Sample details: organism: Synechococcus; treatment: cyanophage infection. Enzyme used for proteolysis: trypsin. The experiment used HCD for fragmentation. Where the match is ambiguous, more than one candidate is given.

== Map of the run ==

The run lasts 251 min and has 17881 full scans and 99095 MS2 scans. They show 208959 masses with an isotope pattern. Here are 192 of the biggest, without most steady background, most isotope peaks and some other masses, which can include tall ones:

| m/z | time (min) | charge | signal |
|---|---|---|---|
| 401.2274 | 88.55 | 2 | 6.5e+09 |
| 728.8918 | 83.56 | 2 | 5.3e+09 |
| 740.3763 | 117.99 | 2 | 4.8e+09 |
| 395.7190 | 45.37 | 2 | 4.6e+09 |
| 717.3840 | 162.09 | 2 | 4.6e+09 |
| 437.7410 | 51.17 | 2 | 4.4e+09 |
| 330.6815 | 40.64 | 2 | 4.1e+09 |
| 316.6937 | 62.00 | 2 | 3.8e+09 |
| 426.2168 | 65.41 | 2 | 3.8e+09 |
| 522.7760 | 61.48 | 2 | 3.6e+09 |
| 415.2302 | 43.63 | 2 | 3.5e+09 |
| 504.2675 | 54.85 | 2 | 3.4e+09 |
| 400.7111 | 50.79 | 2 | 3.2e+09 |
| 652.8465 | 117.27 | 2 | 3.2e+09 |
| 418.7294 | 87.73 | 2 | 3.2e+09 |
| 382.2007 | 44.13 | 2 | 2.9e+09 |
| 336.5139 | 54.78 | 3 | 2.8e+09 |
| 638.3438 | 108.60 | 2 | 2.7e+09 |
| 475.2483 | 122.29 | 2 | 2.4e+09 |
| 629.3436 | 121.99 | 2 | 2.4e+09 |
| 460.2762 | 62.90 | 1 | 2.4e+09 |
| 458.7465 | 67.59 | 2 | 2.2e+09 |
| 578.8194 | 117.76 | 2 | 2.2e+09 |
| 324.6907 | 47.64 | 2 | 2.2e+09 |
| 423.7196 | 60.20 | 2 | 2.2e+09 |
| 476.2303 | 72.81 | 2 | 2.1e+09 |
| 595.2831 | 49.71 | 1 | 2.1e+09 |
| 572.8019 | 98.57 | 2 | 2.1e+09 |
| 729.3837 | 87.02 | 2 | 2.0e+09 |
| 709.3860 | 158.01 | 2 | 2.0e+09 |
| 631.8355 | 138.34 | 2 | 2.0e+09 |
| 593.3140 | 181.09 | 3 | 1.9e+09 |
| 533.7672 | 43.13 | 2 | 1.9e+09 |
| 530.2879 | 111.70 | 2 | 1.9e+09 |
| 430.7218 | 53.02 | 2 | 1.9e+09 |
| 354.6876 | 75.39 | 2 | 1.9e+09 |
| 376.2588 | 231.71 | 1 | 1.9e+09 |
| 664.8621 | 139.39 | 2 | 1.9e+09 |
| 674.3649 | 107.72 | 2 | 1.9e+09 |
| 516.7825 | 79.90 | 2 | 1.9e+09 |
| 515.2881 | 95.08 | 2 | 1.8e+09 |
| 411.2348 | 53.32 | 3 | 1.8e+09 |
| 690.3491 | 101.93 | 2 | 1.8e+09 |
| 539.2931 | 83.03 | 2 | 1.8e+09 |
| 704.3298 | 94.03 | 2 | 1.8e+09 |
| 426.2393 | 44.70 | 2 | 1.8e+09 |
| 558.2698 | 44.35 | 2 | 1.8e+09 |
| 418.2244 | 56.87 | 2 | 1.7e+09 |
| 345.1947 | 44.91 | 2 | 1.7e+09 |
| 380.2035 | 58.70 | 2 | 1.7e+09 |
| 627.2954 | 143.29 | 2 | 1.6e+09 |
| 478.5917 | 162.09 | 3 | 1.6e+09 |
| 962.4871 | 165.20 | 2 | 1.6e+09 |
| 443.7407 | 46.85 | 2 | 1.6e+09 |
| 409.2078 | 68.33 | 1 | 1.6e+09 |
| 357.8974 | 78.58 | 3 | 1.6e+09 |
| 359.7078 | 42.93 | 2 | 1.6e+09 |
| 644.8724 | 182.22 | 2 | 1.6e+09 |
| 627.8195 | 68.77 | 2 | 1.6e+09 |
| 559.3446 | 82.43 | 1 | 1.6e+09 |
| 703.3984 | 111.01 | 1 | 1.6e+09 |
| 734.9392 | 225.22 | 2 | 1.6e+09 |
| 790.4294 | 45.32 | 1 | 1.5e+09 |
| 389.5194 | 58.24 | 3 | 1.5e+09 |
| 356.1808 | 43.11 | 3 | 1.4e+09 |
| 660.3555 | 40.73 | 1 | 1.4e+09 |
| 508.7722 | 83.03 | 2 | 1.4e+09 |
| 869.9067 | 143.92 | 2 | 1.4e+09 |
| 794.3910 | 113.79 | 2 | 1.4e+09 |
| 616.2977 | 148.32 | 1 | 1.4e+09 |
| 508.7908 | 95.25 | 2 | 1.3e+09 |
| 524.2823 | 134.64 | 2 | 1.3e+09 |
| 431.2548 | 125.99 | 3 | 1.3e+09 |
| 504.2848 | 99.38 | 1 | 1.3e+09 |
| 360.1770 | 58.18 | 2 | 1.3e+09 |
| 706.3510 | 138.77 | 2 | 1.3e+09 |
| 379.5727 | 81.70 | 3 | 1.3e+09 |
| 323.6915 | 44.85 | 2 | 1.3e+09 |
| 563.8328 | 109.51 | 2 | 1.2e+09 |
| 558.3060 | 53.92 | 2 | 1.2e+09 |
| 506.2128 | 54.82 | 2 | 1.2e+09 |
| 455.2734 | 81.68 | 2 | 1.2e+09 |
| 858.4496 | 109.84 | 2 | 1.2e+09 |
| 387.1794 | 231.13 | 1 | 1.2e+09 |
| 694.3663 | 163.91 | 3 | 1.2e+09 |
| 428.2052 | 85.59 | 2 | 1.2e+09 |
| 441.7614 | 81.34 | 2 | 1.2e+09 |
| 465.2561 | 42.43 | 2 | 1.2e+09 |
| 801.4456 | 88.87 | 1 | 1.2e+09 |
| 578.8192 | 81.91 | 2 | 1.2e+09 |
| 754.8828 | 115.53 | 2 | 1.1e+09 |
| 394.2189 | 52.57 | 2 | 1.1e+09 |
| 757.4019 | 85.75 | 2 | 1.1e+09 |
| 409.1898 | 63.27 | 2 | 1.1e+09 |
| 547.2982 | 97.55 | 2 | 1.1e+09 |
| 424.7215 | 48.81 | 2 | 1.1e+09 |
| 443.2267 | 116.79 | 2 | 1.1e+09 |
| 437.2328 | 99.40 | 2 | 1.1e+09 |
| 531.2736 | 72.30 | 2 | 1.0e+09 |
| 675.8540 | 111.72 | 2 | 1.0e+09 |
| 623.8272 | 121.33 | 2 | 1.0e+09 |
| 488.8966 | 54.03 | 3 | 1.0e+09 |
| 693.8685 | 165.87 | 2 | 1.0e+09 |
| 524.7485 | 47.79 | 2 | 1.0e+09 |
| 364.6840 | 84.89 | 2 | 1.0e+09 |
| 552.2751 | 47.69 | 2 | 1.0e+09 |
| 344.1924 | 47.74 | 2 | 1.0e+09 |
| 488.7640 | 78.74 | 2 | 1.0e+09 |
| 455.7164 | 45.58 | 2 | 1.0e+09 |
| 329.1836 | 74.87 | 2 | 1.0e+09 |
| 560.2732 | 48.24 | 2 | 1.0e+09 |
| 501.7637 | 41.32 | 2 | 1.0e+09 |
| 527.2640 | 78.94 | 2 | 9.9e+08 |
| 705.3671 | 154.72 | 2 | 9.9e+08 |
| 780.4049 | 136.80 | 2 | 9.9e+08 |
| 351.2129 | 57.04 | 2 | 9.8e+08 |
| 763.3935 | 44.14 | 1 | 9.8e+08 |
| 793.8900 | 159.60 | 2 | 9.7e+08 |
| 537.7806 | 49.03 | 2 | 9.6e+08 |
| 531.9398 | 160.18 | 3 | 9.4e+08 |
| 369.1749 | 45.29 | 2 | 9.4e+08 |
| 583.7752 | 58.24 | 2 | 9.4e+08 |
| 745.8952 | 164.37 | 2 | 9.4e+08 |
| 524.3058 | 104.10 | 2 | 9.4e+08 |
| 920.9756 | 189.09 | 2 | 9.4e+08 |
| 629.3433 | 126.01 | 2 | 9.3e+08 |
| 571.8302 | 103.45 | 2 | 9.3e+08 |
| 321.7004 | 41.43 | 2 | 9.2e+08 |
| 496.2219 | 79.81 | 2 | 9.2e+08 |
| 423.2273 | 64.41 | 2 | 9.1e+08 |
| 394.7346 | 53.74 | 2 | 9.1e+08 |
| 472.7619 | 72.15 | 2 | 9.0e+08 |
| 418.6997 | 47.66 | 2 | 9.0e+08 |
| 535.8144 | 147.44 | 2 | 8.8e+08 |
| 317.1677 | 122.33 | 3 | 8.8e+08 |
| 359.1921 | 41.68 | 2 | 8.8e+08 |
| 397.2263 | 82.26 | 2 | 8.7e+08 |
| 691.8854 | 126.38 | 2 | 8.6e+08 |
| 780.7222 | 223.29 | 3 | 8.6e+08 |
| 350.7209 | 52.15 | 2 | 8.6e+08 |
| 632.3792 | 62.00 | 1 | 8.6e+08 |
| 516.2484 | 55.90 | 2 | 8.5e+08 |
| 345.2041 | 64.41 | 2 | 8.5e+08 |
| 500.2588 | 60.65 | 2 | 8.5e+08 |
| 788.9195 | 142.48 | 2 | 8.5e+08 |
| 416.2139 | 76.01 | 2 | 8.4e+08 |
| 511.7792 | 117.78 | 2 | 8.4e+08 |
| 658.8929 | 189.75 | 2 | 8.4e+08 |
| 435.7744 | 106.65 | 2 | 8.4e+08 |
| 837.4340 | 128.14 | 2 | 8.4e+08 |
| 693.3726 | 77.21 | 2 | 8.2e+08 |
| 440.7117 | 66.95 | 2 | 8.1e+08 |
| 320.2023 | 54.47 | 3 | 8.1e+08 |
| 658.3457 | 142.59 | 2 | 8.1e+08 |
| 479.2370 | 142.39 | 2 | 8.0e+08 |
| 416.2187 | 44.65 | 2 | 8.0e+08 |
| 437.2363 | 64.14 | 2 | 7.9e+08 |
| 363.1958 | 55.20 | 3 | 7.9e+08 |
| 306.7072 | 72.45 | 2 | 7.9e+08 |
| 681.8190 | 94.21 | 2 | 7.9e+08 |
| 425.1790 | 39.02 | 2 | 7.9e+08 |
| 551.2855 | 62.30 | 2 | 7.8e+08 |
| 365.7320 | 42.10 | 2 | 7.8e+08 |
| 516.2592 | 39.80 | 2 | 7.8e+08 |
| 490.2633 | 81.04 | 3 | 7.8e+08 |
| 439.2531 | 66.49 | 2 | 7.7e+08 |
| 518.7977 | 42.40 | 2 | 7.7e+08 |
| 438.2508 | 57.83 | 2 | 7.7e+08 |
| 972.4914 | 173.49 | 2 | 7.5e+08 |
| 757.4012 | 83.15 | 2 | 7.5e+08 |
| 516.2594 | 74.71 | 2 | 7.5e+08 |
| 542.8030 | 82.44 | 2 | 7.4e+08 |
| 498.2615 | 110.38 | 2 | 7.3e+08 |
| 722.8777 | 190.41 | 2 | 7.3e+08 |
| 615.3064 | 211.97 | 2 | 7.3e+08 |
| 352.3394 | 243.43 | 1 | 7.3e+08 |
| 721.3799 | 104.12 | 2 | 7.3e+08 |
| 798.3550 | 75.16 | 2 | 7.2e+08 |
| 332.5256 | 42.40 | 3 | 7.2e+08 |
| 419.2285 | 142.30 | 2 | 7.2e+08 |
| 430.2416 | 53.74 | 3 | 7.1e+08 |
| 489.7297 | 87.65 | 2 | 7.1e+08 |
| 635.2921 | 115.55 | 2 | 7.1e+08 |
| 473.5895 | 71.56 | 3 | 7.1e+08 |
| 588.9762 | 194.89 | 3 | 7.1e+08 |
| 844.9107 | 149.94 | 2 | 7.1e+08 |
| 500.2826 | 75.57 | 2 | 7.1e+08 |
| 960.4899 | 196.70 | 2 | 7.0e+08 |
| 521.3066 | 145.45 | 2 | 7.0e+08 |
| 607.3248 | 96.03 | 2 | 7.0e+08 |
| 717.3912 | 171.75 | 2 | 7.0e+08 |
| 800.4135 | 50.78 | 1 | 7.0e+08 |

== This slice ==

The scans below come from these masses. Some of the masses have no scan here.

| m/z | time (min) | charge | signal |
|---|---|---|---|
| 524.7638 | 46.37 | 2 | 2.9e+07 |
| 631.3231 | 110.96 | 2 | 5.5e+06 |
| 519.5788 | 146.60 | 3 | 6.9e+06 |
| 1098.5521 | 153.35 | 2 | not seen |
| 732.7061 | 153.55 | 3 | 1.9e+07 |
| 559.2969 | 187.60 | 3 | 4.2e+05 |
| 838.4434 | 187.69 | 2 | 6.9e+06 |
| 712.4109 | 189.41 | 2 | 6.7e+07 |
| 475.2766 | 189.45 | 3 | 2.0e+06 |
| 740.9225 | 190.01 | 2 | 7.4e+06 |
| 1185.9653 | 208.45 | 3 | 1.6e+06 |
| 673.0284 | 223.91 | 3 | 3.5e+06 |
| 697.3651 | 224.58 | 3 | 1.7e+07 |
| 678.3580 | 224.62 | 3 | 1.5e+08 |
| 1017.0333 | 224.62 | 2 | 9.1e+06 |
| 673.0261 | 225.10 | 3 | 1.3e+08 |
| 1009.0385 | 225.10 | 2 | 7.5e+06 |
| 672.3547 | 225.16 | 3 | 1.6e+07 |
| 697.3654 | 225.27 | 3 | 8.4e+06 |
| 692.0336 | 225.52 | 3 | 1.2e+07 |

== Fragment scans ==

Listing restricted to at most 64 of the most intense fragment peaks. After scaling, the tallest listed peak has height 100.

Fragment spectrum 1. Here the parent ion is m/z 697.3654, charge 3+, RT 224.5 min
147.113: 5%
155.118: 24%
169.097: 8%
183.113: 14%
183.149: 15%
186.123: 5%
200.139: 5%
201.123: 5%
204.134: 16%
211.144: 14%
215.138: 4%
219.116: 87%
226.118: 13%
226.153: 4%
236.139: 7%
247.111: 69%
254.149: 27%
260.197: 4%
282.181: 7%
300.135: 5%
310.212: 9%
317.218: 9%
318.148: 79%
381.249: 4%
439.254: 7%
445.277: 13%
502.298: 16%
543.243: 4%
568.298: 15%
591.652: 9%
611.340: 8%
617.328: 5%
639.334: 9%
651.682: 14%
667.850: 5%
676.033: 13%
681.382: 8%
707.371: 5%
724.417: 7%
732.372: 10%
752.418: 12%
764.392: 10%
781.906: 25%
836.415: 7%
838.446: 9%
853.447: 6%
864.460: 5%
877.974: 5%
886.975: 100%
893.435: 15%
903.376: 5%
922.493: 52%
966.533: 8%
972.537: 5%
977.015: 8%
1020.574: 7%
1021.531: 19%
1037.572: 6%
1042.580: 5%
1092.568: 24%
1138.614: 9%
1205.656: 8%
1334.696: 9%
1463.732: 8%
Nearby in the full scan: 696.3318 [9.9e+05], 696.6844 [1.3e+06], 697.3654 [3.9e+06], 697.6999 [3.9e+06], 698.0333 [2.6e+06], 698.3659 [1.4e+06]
Likeliest peptide: M(ox)VAPIVEEIAKEFDGQIK(cam)
Conf.: fair
Annotation: int(AP) at 169.097, b2-CH4SO at 183.113, int(PI-CO) at 183.149, y1-H2O at 186.123, int(AK) at 200.139, y1 at 204.134, int(PI) at 211.144, a2 at 219.116, b2 at 247.111, b3-CH4SO at 254.149, int(API) at 282.181, b3-H2O at 300.135, int(PIV) at 310.212, y2 at 317.218, b3 at 318.148, int(VAPI) at 381.249, int(PIVE) at 439.254, y3 at 445.277, y4 at 502.298, int(PIVEE) at 568.298, y15^3 at 591.652, y5 at 617.328, y11^2 at 667.850, parent-CH4SO^3 at 676.033, int(PIVEEI) at 681.382, y12^2 at 732.372, y6 at 764.392, y13^2 at 781.906, y14^2 at 838.446, y15-H2O^2 at 877.974, y15^2 at 886.975, y7 at 893.435, y16^2 at 922.493, y8 at 1021.531, y9 at 1092.568, y10 at 1205.656, y11 at 1334.696, y12 at 1463.732

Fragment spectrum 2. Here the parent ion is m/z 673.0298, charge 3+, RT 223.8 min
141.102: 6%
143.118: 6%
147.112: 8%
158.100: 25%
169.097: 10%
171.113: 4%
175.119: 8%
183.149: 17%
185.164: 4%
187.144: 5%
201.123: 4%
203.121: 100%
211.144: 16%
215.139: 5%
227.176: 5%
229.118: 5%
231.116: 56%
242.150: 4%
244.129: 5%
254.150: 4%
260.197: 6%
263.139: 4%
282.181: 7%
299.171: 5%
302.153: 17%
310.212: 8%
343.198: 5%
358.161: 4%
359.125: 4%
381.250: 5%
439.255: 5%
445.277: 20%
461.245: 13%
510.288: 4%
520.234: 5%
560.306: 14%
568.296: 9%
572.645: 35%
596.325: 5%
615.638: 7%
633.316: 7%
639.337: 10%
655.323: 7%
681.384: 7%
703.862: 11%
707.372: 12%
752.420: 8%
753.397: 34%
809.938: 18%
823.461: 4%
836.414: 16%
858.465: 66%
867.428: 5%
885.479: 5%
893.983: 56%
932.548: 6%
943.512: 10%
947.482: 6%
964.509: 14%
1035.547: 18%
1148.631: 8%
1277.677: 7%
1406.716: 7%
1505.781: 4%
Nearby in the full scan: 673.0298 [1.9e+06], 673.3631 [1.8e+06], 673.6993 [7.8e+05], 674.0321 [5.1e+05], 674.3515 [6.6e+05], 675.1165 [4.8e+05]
Likeliest peptide: MVAPIVEEIAKEFDGQIK
Conf.: firm
Annotation: int(AP-CO) at 141.102, int(VA-CO) at 143.118, y1 at 147.112, int(AP) at 169.097, int(VA) at 171.113, int(PI-CO) at 183.149, int(VE-CO) at 201.123, a2 at 203.121, int(PI) at 211.144, int(VE) at 229.118, b2 at 231.116, int(QI) at 242.150, y2 at 260.197, int(API) at 282.181, int(GQI) at 299.171, b3 at 302.153, int(PIV) at 310.212, int(VEE) at 358.161, int(VAPI) at 381.250, int(PIVE) at 439.255, y4 at 445.277, y5 at 560.306, int(PIVEE) at 568.296, y15^3 at 572.645, y16^3 at 596.325, y11^2 at 639.337, int(PIVEEI) at 681.384, y12^2 at 703.862, y6 at 707.372, y13^2 at 753.397, y14^2 at 809.938, y7 at 836.414, y15^2 at 858.465, y16^2 at 893.983, y17^2 at 943.512, y8-NH3 at 947.482, y8 at 964.509, y9 at 1035.547, y10 at 1148.631, y11 at 1277.677, y12 at 1406.716, y13 at 1505.781

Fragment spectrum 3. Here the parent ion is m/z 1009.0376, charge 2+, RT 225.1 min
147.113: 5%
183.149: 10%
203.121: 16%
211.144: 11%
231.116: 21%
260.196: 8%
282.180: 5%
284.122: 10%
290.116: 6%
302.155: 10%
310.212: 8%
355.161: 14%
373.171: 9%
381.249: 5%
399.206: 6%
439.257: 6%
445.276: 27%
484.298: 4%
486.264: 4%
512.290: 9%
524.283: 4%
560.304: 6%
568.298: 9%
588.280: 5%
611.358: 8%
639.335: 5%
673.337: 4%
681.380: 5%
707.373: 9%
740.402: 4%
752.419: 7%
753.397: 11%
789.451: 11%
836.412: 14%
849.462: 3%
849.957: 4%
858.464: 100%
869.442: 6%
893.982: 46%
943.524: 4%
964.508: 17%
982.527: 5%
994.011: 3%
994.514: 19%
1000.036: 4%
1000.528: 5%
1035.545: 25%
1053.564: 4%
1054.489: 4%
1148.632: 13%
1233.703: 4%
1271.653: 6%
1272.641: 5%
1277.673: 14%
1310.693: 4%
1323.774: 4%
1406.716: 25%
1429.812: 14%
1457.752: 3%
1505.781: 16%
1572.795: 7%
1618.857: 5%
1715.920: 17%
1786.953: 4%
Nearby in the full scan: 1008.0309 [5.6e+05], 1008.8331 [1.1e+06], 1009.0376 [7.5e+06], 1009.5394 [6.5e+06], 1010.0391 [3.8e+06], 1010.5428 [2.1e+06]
The same neutral mass as scan 2, at another charge. Shared peaks include scan 2's y11, y11^2, y12, y13, y13^2, y15^2, y16^2 and y17^2.
Likeliest peptide: MVAPIVEEIAKEFDGQIK
Conf.: firm
Annotation: y1 at 147.113, int(PI-CO) at 183.149, a2 at 203.121, int(PI) at 211.144, b2 at 231.116, y2 at 260.196, int(API) at 282.180, b3 at 302.155, int(PIV) at 310.212, int(VAPI) at 381.249, b4 at 399.206, int(PIVE) at 439.257, y4 at 445.276, a5 at 484.298, b5 at 512.290, y5 at 560.304, int(PIVEE) at 568.298, b6 at 611.358, y11^2 at 639.335, int(PIVEEI) at 681.380, y6 at 707.373, b7 at 740.402, y13^2 at 753.397, y7 at 836.412, y15-H2O^2 at 849.462, y15-NH3^2 at 849.957, y15^2 at 858.464, b8 at 869.442, y16^2 at 893.982, y17^2 at 943.524, y8 at 964.508, b9 at 982.527, parent-H2O^2 at 1000.036, parent-NH3^2 at 1000.528, y9 at 1035.545, b10 at 1053.564, y10 at 1148.632, y11 at 1277.673, b12 at 1310.693, y12 at 1406.716, y13 at 1505.781, b14 at 1572.795, y14 at 1618.857, y15 at 1715.920, y16 at 1786.953

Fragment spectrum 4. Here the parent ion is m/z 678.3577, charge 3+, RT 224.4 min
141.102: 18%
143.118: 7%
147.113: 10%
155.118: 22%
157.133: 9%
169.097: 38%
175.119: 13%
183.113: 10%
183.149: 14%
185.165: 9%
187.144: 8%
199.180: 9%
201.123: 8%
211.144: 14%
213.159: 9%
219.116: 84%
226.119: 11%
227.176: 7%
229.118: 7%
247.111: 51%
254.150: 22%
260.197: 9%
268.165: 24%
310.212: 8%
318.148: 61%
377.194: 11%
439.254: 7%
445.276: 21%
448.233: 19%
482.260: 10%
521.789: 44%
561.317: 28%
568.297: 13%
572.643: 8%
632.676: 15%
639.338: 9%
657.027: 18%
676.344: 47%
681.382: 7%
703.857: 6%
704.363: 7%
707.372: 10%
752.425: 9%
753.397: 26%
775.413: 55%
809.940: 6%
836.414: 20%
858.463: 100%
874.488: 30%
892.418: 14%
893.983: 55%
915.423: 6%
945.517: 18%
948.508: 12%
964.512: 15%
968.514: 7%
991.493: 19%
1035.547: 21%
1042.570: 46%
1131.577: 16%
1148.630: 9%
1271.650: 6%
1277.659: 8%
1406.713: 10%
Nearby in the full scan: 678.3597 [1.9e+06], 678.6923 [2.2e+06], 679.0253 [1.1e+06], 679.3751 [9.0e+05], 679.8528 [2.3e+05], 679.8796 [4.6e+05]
Against scan 2, the neutral mass is about 15.98 Da heavier. Recurring here: that scan's y11^2, y12, y12^2, y13^2, y14^2, y15^2, y15^3 and y16^2.
Likeliest peptide: M(ox)VAPIVEEIAKEFDGQIK
Conf.: firm
Annotation: int(AP-CO) at 141.102, y1 at 147.113, int(AP) at 169.097, b2-CH4SO at 183.113, int(PI-CO) at 183.149, int(IV-CO) at 185.165, int(VE-CO) at 201.123, int(PI) at 211.144, int(IV) at 213.159, a2 at 219.116, int(VE) at 229.118, b2 at 247.111, b3-CH4SO at 254.150, y2 at 260.197, int(VAP) at 268.165, int(PIV) at 310.212, b3 at 318.148, int(PIVE) at 439.254, y4 at 445.276, int(PIVEE) at 568.297, y15^3 at 572.643, y11^2 at 639.338, parent-CH4SO^3 at 657.027, int(PIVEEI) at 681.382, y12^2 at 703.857, y12^2 iso1 at 704.363, y6 at 707.372, y13^2 at 753.397, y14^2 at 809.940, y7 at 836.414, y15^2 at 858.463, y16^2 at 893.983, y8 at 964.512, y9 at 1035.547, y10 at 1148.630, y12 at 1406.713

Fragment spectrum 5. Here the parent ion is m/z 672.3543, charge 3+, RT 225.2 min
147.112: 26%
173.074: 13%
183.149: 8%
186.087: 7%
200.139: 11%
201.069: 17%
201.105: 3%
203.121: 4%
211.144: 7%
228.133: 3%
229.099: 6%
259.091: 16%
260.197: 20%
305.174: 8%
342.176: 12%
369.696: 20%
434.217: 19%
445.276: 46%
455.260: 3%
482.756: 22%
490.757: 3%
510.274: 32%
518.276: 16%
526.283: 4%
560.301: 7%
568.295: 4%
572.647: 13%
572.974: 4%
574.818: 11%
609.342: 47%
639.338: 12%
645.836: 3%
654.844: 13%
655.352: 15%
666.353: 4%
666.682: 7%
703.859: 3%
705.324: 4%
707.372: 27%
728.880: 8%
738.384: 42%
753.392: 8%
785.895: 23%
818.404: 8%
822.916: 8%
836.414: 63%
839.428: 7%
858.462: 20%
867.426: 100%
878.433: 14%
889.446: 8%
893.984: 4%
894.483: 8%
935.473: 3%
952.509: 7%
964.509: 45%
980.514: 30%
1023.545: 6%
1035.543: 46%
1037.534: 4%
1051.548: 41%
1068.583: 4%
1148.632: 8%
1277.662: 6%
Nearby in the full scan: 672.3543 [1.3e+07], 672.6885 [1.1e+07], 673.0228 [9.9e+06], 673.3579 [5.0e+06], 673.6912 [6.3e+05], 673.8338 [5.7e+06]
Likeliest peptide: no confident match

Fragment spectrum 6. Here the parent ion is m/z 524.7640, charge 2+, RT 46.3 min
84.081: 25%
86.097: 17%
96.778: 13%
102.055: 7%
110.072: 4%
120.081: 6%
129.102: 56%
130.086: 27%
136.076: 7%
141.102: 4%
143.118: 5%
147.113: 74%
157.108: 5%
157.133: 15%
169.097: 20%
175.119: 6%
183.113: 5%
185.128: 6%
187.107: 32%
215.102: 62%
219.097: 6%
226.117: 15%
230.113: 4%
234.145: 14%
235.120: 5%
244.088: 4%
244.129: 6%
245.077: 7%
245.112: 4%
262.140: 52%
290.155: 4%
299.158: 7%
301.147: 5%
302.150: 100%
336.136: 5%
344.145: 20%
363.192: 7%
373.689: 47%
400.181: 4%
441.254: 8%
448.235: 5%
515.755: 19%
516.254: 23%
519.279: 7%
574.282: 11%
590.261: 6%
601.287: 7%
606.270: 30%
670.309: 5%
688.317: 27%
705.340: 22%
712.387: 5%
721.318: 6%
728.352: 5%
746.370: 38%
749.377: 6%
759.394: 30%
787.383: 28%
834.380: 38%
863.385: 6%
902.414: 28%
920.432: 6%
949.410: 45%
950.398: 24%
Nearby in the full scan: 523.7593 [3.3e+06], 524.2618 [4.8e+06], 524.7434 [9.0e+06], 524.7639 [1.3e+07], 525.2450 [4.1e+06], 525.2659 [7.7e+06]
Likeliest peptide: RGNLC(cam)SVDK
Conf.: firm
Annotation: imm. K-NH3 at 84.081, imm. L/I at 86.097, y1-H2O at 129.102, y1-NH3 at 130.086, y1 at 147.113, y2-H2O at 244.129, y2-NH3 at 245.112, y2 at 262.140, b5^2 at 301.147, b4 at 441.254, y4 at 448.235, parent-H2O^2 at 515.755, parent-NH3^2 at 516.254, y5-H2O at 590.261, b5 at 601.287, b6-H2O at 670.309, b6 at 688.317, a7 at 759.394, b7 at 787.383, b8 at 902.414
Further peaks fit a co-eluting peptide: VDEVNEESK, charge 2, m/z 524.74; its peaks: b2 at 215.102, y2 at 234.145, b3 at 344.145, y5 at 606.270, y6 at 705.340, y7 at 834.380, y8 at 949.410

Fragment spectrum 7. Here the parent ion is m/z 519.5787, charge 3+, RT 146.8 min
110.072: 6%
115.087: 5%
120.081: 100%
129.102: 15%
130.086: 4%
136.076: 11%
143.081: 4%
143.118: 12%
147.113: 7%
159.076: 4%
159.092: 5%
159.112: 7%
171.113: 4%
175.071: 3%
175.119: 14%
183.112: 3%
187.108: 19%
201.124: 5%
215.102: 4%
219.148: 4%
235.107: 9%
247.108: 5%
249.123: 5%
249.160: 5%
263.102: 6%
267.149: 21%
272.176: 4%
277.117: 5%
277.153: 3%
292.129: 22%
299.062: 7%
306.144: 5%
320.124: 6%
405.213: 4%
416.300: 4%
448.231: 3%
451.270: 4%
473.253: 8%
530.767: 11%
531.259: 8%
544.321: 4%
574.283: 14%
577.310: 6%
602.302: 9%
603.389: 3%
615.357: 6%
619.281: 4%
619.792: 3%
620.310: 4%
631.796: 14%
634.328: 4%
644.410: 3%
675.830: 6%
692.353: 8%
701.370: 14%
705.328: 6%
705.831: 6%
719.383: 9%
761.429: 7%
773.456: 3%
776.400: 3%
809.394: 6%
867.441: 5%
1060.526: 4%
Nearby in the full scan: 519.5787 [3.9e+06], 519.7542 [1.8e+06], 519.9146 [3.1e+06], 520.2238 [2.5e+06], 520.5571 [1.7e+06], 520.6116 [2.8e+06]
Likeliest peptide: FFDSN(deam)GDELDRLK
Conf.: firm
Annotation: imm. F at 120.081, y1-H2O at 129.102, y1-NH3 at 130.086, y1 at 147.113, a2 at 267.149, y3 at 416.300, y8^2 at 473.253, y9^2 at 530.767, y10^2 at 574.283, y11^2 at 631.796, y5 at 644.410, y12^2 at 705.328, y12^2 iso1 at 705.831, y6 at 773.456, y9 at 1060.526

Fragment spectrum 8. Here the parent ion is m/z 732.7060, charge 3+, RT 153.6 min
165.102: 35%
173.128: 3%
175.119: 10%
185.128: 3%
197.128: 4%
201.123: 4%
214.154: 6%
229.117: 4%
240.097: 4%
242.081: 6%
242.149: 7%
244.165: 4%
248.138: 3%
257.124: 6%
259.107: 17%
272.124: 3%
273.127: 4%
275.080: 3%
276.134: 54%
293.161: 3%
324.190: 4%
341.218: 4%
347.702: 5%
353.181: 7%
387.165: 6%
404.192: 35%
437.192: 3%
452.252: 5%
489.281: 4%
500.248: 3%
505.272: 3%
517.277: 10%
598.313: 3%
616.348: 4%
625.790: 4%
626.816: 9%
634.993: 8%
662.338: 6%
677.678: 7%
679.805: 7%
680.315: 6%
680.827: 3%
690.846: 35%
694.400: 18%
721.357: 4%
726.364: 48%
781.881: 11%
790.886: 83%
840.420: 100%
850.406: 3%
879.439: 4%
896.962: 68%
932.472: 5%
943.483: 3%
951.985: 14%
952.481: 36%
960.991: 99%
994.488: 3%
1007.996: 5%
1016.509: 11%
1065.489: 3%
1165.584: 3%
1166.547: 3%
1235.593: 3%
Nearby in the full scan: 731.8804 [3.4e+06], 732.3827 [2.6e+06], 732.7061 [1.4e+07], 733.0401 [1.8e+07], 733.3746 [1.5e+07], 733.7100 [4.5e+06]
Likeliest peptide: FQQLVEAGAGGELSDYSLRR
Conf.: firm
Annotation: int(LS-CO) at 173.128, y1 at 175.119, int(LS) at 201.123, int(QL-CO) at 214.154, int(VE) at 229.117, int(QL) at 242.149, a2 at 248.138, int(QQ) at 257.124, b2-NH3 at 259.107, b2 at 276.134, int(QLV) at 341.218, y5^2 at 347.702, b3-NH3 at 387.165, b3 at 404.192, a4 at 489.281, b4-NH3 at 500.248, y8^2 at 505.272, b4 at 517.277, y17^3 at 598.313, b5 at 616.348, y11^2 at 626.816, y12^2 at 662.338, y13^2 at 690.846, y5 at 694.400, y14^2 at 726.364, y15-H2O^2 at 781.881, y15^2 at 790.886, y16^2 at 840.420, y7-NH3 at 879.439, y17^2 at 896.962, y18-H2O^2 at 951.985, y18-NH3^2 at 952.481, y18^2 at 960.991, y19-NH3^2 at 1016.509, y11-NH3 at 1235.593

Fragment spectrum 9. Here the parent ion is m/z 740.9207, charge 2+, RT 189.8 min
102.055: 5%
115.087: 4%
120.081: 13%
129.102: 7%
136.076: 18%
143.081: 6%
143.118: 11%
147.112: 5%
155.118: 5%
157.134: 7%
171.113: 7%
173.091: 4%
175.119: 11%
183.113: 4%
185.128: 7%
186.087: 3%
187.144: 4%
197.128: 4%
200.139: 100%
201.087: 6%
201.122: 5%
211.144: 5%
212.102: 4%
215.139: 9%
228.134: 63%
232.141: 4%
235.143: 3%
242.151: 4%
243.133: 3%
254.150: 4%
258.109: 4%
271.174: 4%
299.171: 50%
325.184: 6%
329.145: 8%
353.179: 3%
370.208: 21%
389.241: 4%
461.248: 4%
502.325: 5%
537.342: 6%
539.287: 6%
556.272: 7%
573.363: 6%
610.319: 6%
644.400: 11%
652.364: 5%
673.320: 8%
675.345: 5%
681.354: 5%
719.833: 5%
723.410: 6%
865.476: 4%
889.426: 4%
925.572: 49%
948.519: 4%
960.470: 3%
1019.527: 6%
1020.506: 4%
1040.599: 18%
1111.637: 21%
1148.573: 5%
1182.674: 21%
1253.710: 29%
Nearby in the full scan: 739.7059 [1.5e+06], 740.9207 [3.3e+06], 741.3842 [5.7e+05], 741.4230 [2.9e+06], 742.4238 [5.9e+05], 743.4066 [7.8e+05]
Likeliest peptide: (cam)-GLAAADPAIAALIEK
Conf.: fair
Annotation: imm. E at 102.055, int(AA-CO) at 115.087, y1-H2O at 129.102, int(AA) at 143.081, y1 at 147.112, int(LA-CO) at 157.134, int(LA) at 185.128, a2 at 200.139, int(IE-CO) at 215.139, b2 at 228.134, int(IE) at 243.133, int(AAD) at 258.109, a3 at 271.174, b3 at 299.171, int(AAAD) at 329.145, b4 at 370.208, y3 at 389.241, y4 at 502.325, int(PAIAAL) at 537.342, b6 at 556.272, y5 at 573.363, y6 at 644.400, y9 at 925.572, y10 at 1040.599, y11 at 1111.637, y12 at 1182.674, y13 at 1253.710

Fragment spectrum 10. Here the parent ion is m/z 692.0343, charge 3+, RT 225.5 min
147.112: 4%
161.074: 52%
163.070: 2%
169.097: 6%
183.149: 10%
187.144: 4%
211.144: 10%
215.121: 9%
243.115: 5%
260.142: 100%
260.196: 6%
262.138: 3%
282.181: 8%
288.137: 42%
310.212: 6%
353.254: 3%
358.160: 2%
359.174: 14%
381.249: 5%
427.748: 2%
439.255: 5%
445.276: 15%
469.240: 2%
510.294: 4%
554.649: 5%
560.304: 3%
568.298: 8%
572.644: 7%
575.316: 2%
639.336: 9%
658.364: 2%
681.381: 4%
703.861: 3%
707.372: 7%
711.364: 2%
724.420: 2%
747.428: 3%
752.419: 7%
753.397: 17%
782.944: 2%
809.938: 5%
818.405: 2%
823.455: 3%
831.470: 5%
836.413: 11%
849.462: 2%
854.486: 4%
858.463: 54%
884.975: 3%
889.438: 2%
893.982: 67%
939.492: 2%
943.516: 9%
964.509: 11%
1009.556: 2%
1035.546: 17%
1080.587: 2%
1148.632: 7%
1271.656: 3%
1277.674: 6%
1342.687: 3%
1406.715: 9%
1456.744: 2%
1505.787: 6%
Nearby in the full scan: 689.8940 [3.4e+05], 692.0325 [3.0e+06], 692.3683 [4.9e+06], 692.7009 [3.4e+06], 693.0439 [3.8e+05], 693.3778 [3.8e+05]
Relative to scan 2, the neutral mass is about 57.01 Da heavier. The peaks in common include scan 2's y12^2, y13, y13^2, y14^2, y15^2, y15^3, y16^2 and y17^2. Shifted by that mass: that scan's b2 to 288.137, b3 to 359.174.
Likeliest peptide: (cam)-MVAPIVEEIAKEFDGQIK
Conf.: fair
Not ruled out: M(cam)VAPIVEEIAKEFDGQIK, speculative
The fragments leave the site open.
Annotation, assuming the first: y1 at 147.112, a1 at 161.074, int(AP) at 169.097, int(PI-CO) at 183.149, int(PI) at 211.144, a2 at 260.142, y2 at 260.196, int(API) at 282.181, b2 at 288.137, int(PIV) at 310.212, int(VEE) at 358.160, b3 at 359.174, int(VAPI) at 381.249, int(PIVE) at 439.255, y4 at 445.276, y5 at 560.304, int(PIVEE) at 568.298, y15^3 at 572.644, y11^2 at 639.336, int(PIVEEI) at 681.381, y12^2 at 703.861, y6 at 707.372, y13^2 at 753.397, y14^2 at 809.938, y7-H2O at 818.405, y7 at 836.413, y15-H2O^2 at 849.462, y15^2 at 858.463, y16-H2O^2 at 884.975, y16^2 at 893.982, y17^2 at 943.516, y8 at 964.509, y9 at 1035.546, y10 at 1148.632, y11 at 1277.674, y12 at 1406.715, y13 at 1505.787

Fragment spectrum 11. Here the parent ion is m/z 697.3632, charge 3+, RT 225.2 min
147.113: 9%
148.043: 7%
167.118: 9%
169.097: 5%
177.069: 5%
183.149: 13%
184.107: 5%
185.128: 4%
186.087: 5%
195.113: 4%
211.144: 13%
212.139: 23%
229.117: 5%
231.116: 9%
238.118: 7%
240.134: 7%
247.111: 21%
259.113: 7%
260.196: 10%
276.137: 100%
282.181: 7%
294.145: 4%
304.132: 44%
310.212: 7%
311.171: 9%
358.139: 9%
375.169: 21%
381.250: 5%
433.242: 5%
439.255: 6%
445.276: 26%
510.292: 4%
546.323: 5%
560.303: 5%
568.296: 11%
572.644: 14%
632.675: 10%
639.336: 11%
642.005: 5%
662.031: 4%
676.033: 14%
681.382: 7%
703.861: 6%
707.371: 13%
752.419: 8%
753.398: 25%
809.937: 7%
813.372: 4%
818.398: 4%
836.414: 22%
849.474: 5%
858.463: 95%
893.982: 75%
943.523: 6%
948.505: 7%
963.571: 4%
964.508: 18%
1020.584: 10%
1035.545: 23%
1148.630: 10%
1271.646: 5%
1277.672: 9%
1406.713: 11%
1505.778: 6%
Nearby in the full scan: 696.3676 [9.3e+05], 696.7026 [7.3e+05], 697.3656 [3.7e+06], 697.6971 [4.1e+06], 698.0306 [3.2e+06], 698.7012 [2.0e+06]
Against scan 4, this peptide measures about 57.02 Da heavier. Shared peaks include that scan's y11^2, y12, y12^2, y13^2, y14^2, y15^2, y15^3 and y16^2. Moved by the same mass: scan 4's b2 to 304.132, b3 to 375.169.
Likeliest peptide: (cam)-M(ox)VAPIVEEIAKEFDGQIK
Conf.: good
Annotation: y1 at 147.113, int(AP) at 169.097, a1 at 177.069, int(PI-CO) at 183.149, int(IA) at 185.128, int(GQ) at 186.087, int(PI) at 211.144, int(VE) at 229.117, b2-CH4SO at 240.134, y2 at 260.196, a2 at 276.137, int(API) at 282.181, b2 at 304.132, int(PIV) at 310.212, b3-CH4SO at 311.171, b3 at 375.169, int(VAPI) at 381.250, int(PIVE) at 439.255, y4 at 445.276, y5 at 560.303, int(PIVEE) at 568.296, y15^3 at 572.644, y11^2 at 639.336, parent-CH4SO^3 at 676.033, int(PIVEEI) at 681.382, y12^2 at 703.861, y6 at 707.371, y13^2 at 753.398, y14^2 at 809.937, y7-H2O at 818.398, y7 at 836.414, y15^2 at 858.463, y16^2 at 893.982, y17^2 at 943.523, y8 at 964.508, y9 at 1035.545, y10 at 1148.630, y11 at 1277.672, y12 at 1406.713, y13 at 1505.778

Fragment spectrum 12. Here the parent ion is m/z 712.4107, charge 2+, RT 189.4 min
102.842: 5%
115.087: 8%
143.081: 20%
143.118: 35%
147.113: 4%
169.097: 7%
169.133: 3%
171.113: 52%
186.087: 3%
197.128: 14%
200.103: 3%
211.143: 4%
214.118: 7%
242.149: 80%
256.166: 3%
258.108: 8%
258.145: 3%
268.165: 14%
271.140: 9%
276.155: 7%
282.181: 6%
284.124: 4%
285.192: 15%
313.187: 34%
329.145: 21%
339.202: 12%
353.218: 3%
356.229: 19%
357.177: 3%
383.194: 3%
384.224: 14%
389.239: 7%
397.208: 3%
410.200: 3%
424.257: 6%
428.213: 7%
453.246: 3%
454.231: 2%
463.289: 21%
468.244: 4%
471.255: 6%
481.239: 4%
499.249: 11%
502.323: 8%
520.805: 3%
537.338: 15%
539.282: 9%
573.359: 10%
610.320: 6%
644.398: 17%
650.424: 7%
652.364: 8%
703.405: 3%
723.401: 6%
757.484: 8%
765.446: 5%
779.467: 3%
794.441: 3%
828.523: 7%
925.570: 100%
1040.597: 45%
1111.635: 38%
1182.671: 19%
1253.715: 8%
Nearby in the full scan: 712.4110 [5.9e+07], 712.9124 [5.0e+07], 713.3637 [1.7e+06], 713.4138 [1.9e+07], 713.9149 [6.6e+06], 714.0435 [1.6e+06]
Likeliest peptide: GLAAADPAIAALIEK
Conf.: firm
Annotation: int(AA-CO) at 115.087, int(AA) at 143.081, a2 at 143.118, y1 at 147.113, int(PA) at 169.097, b2 at 171.113, int(AAA) at 214.118, b3 at 242.149, int(LAA) at 256.166, int(AAD) at 258.108, y2-H2O at 258.145, y2 at 276.155, int(PAI) at 282.181, int(ADP) at 284.124, a4 at 285.192, b4 at 313.187, int(AAAD) at 329.145, int(PAIA) at 353.218, a5 at 356.229, b5 at 384.224, y3 at 389.239, int(DPAI) at 397.208, int(PAIAA) at 424.257, y9^2 at 463.289, a6 at 471.255, b6-H2O at 481.239, b6 at 499.249, y4 at 502.323, y10^2 at 520.805, int(PAIAAL) at 537.338, y5 at 573.359, y6 at 644.398, parent-H2O^2 at 703.405, y7 at 757.484, y8 at 828.523, y9 at 925.570, y10 at 1040.597, y11 at 1111.635, y12 at 1182.671, y13 at 1253.715

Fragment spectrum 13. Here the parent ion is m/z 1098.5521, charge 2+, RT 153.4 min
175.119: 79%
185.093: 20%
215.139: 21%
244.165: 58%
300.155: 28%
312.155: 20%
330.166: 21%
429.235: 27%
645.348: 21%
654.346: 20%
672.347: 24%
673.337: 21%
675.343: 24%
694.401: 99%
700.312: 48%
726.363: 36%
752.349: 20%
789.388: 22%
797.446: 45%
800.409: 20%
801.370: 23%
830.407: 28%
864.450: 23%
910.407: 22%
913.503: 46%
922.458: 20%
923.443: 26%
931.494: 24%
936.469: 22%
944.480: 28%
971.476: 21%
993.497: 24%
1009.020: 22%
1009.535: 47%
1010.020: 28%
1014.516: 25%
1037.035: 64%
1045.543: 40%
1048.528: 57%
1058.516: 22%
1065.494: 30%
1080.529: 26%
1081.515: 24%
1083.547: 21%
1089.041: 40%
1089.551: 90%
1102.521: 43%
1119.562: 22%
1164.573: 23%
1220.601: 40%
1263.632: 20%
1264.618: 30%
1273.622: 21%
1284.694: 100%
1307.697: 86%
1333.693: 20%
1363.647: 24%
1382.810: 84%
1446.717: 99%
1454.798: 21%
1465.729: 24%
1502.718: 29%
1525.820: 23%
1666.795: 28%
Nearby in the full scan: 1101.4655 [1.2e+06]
The same neutral mass as scan 8, at another charge and at about the same time. Shared peaks include that scan's y1, y5 and y14^2.
Likeliest peptide: FQQLVEAGAGGELSDYSLRR
Conf.: good
Annotation: y1 at 175.119, int(VEA) at 300.155, int(ELS-H2O) at 312.155, int(ELS) at 330.166, y5 at 694.401, y14^2 at 726.363, b9 at 944.480, y8 at 1009.535, b11 at 1058.516, parent-H2O^2 at 1089.551, y13-NH3 at 1363.647, b15 at 1502.718

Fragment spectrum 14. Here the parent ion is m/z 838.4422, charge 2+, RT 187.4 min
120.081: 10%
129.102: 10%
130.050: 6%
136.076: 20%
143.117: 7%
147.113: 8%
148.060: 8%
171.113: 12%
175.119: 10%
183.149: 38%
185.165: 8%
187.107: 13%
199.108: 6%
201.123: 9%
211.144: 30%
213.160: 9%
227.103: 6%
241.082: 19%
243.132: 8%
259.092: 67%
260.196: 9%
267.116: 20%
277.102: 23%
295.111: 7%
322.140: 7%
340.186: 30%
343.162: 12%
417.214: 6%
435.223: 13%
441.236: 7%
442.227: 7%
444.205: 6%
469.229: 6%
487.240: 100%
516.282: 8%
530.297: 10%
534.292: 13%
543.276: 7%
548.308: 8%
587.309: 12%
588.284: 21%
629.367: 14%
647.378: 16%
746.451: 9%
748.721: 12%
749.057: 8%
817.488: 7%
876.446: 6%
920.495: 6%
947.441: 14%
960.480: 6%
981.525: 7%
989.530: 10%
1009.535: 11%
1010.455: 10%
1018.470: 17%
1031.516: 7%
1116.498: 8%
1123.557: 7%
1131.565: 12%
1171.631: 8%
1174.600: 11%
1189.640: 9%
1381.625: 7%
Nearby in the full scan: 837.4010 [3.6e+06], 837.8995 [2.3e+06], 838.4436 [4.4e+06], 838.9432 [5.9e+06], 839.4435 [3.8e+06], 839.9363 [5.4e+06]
Likeliest peptide: LVTYGIVAGDVTPIEE
Conf.: firm
Annotation: y1-H2O at 130.050, imm. Y at 136.076, int(GI-CO) at 143.117, y1 at 148.060, int(GI) at 171.113, int(PI-CO) at 183.149, a2 at 185.165, int(TP) at 199.108, int(VT) at 201.123, int(PI) at 211.144, b2 at 213.160, int(IE) at 243.132, y2-H2O at 259.092, y2 at 277.102, int(TYG) at 322.140, int(PIE) at 340.186, int(VAGD) at 343.162, int(TYGI) at 435.223, int(TPIE) at 441.236, y4-H2O at 469.229, y4 at 487.240, b5-H2O at 516.282, b5 at 534.292, y5 at 588.284, b6-H2O at 629.367, b6 at 647.378, b7 at 746.451, b8 at 817.488, b10 at 989.530, b12-H2O at 1171.631, b12 at 1189.640

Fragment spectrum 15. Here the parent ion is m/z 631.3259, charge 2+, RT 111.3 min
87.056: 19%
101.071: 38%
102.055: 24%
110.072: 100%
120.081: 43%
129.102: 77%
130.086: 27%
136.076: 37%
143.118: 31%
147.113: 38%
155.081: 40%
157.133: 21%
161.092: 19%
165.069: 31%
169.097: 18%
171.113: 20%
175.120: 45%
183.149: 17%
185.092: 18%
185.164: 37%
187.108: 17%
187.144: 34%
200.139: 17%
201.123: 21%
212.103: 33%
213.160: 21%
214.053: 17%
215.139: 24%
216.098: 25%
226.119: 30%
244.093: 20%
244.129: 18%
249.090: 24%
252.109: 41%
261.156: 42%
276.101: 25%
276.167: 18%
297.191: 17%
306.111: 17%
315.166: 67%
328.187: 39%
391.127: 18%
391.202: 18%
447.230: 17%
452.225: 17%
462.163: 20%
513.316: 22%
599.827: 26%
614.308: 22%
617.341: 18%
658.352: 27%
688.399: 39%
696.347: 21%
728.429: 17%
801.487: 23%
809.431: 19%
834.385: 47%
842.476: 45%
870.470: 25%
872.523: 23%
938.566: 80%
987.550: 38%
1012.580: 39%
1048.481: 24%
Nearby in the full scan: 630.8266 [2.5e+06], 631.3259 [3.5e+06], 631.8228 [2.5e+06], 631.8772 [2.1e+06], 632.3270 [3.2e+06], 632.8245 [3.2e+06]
Likeliest peptide: VLDVGC(cam)GIGGSAR as its M+1 isotope
Conf.: fair
Annotation: y1 at 175.120, a2 at 185.164, b2 at 213.160, b3 at 328.187, y5 at 447.230, y7 at 617.341, y9 at 834.385, y11 at 1048.481

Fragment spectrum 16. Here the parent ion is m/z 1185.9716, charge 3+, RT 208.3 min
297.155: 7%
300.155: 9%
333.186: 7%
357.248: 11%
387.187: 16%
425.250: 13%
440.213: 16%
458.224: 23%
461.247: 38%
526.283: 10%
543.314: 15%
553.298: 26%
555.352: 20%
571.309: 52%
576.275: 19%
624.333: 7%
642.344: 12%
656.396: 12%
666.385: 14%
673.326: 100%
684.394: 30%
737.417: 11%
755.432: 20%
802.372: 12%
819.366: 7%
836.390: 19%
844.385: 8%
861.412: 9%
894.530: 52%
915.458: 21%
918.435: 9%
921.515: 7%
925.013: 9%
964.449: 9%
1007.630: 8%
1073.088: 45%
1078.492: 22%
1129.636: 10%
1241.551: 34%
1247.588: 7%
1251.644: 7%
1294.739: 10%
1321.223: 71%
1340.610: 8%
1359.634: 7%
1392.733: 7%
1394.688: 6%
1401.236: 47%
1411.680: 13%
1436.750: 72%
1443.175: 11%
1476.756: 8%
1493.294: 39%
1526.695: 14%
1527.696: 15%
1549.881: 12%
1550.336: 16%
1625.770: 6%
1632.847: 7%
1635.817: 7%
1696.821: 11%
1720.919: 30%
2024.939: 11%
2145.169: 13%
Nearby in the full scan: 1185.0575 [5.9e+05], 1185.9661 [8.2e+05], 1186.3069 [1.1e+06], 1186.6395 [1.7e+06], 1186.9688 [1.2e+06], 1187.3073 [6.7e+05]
Likeliest peptide: TGLDALIAC(cam)PANTLPAQKPEAEGMVIPIEPTPLK
Conf.: good
Annotation: int(PAQ) at 297.155, int(LDA) at 300.155, y3 at 357.248, b4 at 387.187, int(PAQK) at 425.250, b5-H2O at 440.213, b5 at 458.224, a6 at 543.314, b6-H2O at 553.298, y5 at 555.352, b6 at 571.309, a7 at 656.396, b7-H2O at 666.385, b7 at 684.394, b8-H2O at 737.417, b8 at 755.432, y8 at 894.530, b9 at 915.458, y17^2 at 925.013, y20^2 at 1073.088, y21^2 at 1129.636, y12 at 1294.739, y25^2 at 1321.223, y26-NH3^2 at 1392.733, b14-NH3 at 1394.688, y26^2 at 1401.236, b28^2 at 1436.750, y28^2 at 1493.294, y16 at 1720.919, y20 at 2145.169

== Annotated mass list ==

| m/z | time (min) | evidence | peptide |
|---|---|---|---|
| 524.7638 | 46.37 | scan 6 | RGNLC(cam)SVDK |
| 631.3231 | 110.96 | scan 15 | VLDVGC(cam)GIGGSAR as its M+1 isotope (uncertain) |
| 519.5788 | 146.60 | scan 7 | FFDSN(deam)GDELDRLK |
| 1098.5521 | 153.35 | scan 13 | FQQLVEAGAGGELSDYSLRR |
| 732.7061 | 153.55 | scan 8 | FQQLVEAGAGGELSDYSLRR |
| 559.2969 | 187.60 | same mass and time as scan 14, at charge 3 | LVTYGIVAGDVTPIEE |
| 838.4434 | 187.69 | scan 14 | LVTYGIVAGDVTPIEE |
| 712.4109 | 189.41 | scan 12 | GLAAADPAIAALIEK |
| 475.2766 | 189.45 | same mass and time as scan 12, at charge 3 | GLAAADPAIAALIEK |
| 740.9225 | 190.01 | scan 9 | (cam)-GLAAADPAIAALIEK (uncertain) |
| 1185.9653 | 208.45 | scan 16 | TGLDALIAC(cam)PANTLPAQKPEAEGMVIPIEPTPLK |
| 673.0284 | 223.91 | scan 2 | MVAPIVEEIAKEFDGQIK |
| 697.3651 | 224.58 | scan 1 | M(ox)VAPIVEEIAKEFDGQIK(cam) (uncertain) |
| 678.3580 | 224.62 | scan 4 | M(ox)VAPIVEEIAKEFDGQIK |
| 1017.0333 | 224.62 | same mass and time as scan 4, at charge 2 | M(ox)VAPIVEEIAKEFDGQIK |
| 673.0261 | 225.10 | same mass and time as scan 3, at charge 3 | MVAPIVEEIAKEFDGQIK |
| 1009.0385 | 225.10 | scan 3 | MVAPIVEEIAKEFDGQIK |
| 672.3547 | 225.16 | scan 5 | unlabelled |
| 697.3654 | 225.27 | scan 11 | (cam)-M(ox)VAPIVEEIAKEFDGQIK |
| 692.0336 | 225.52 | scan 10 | (cam)-MVAPIVEEIAKEFDGQIK (site uncertain) |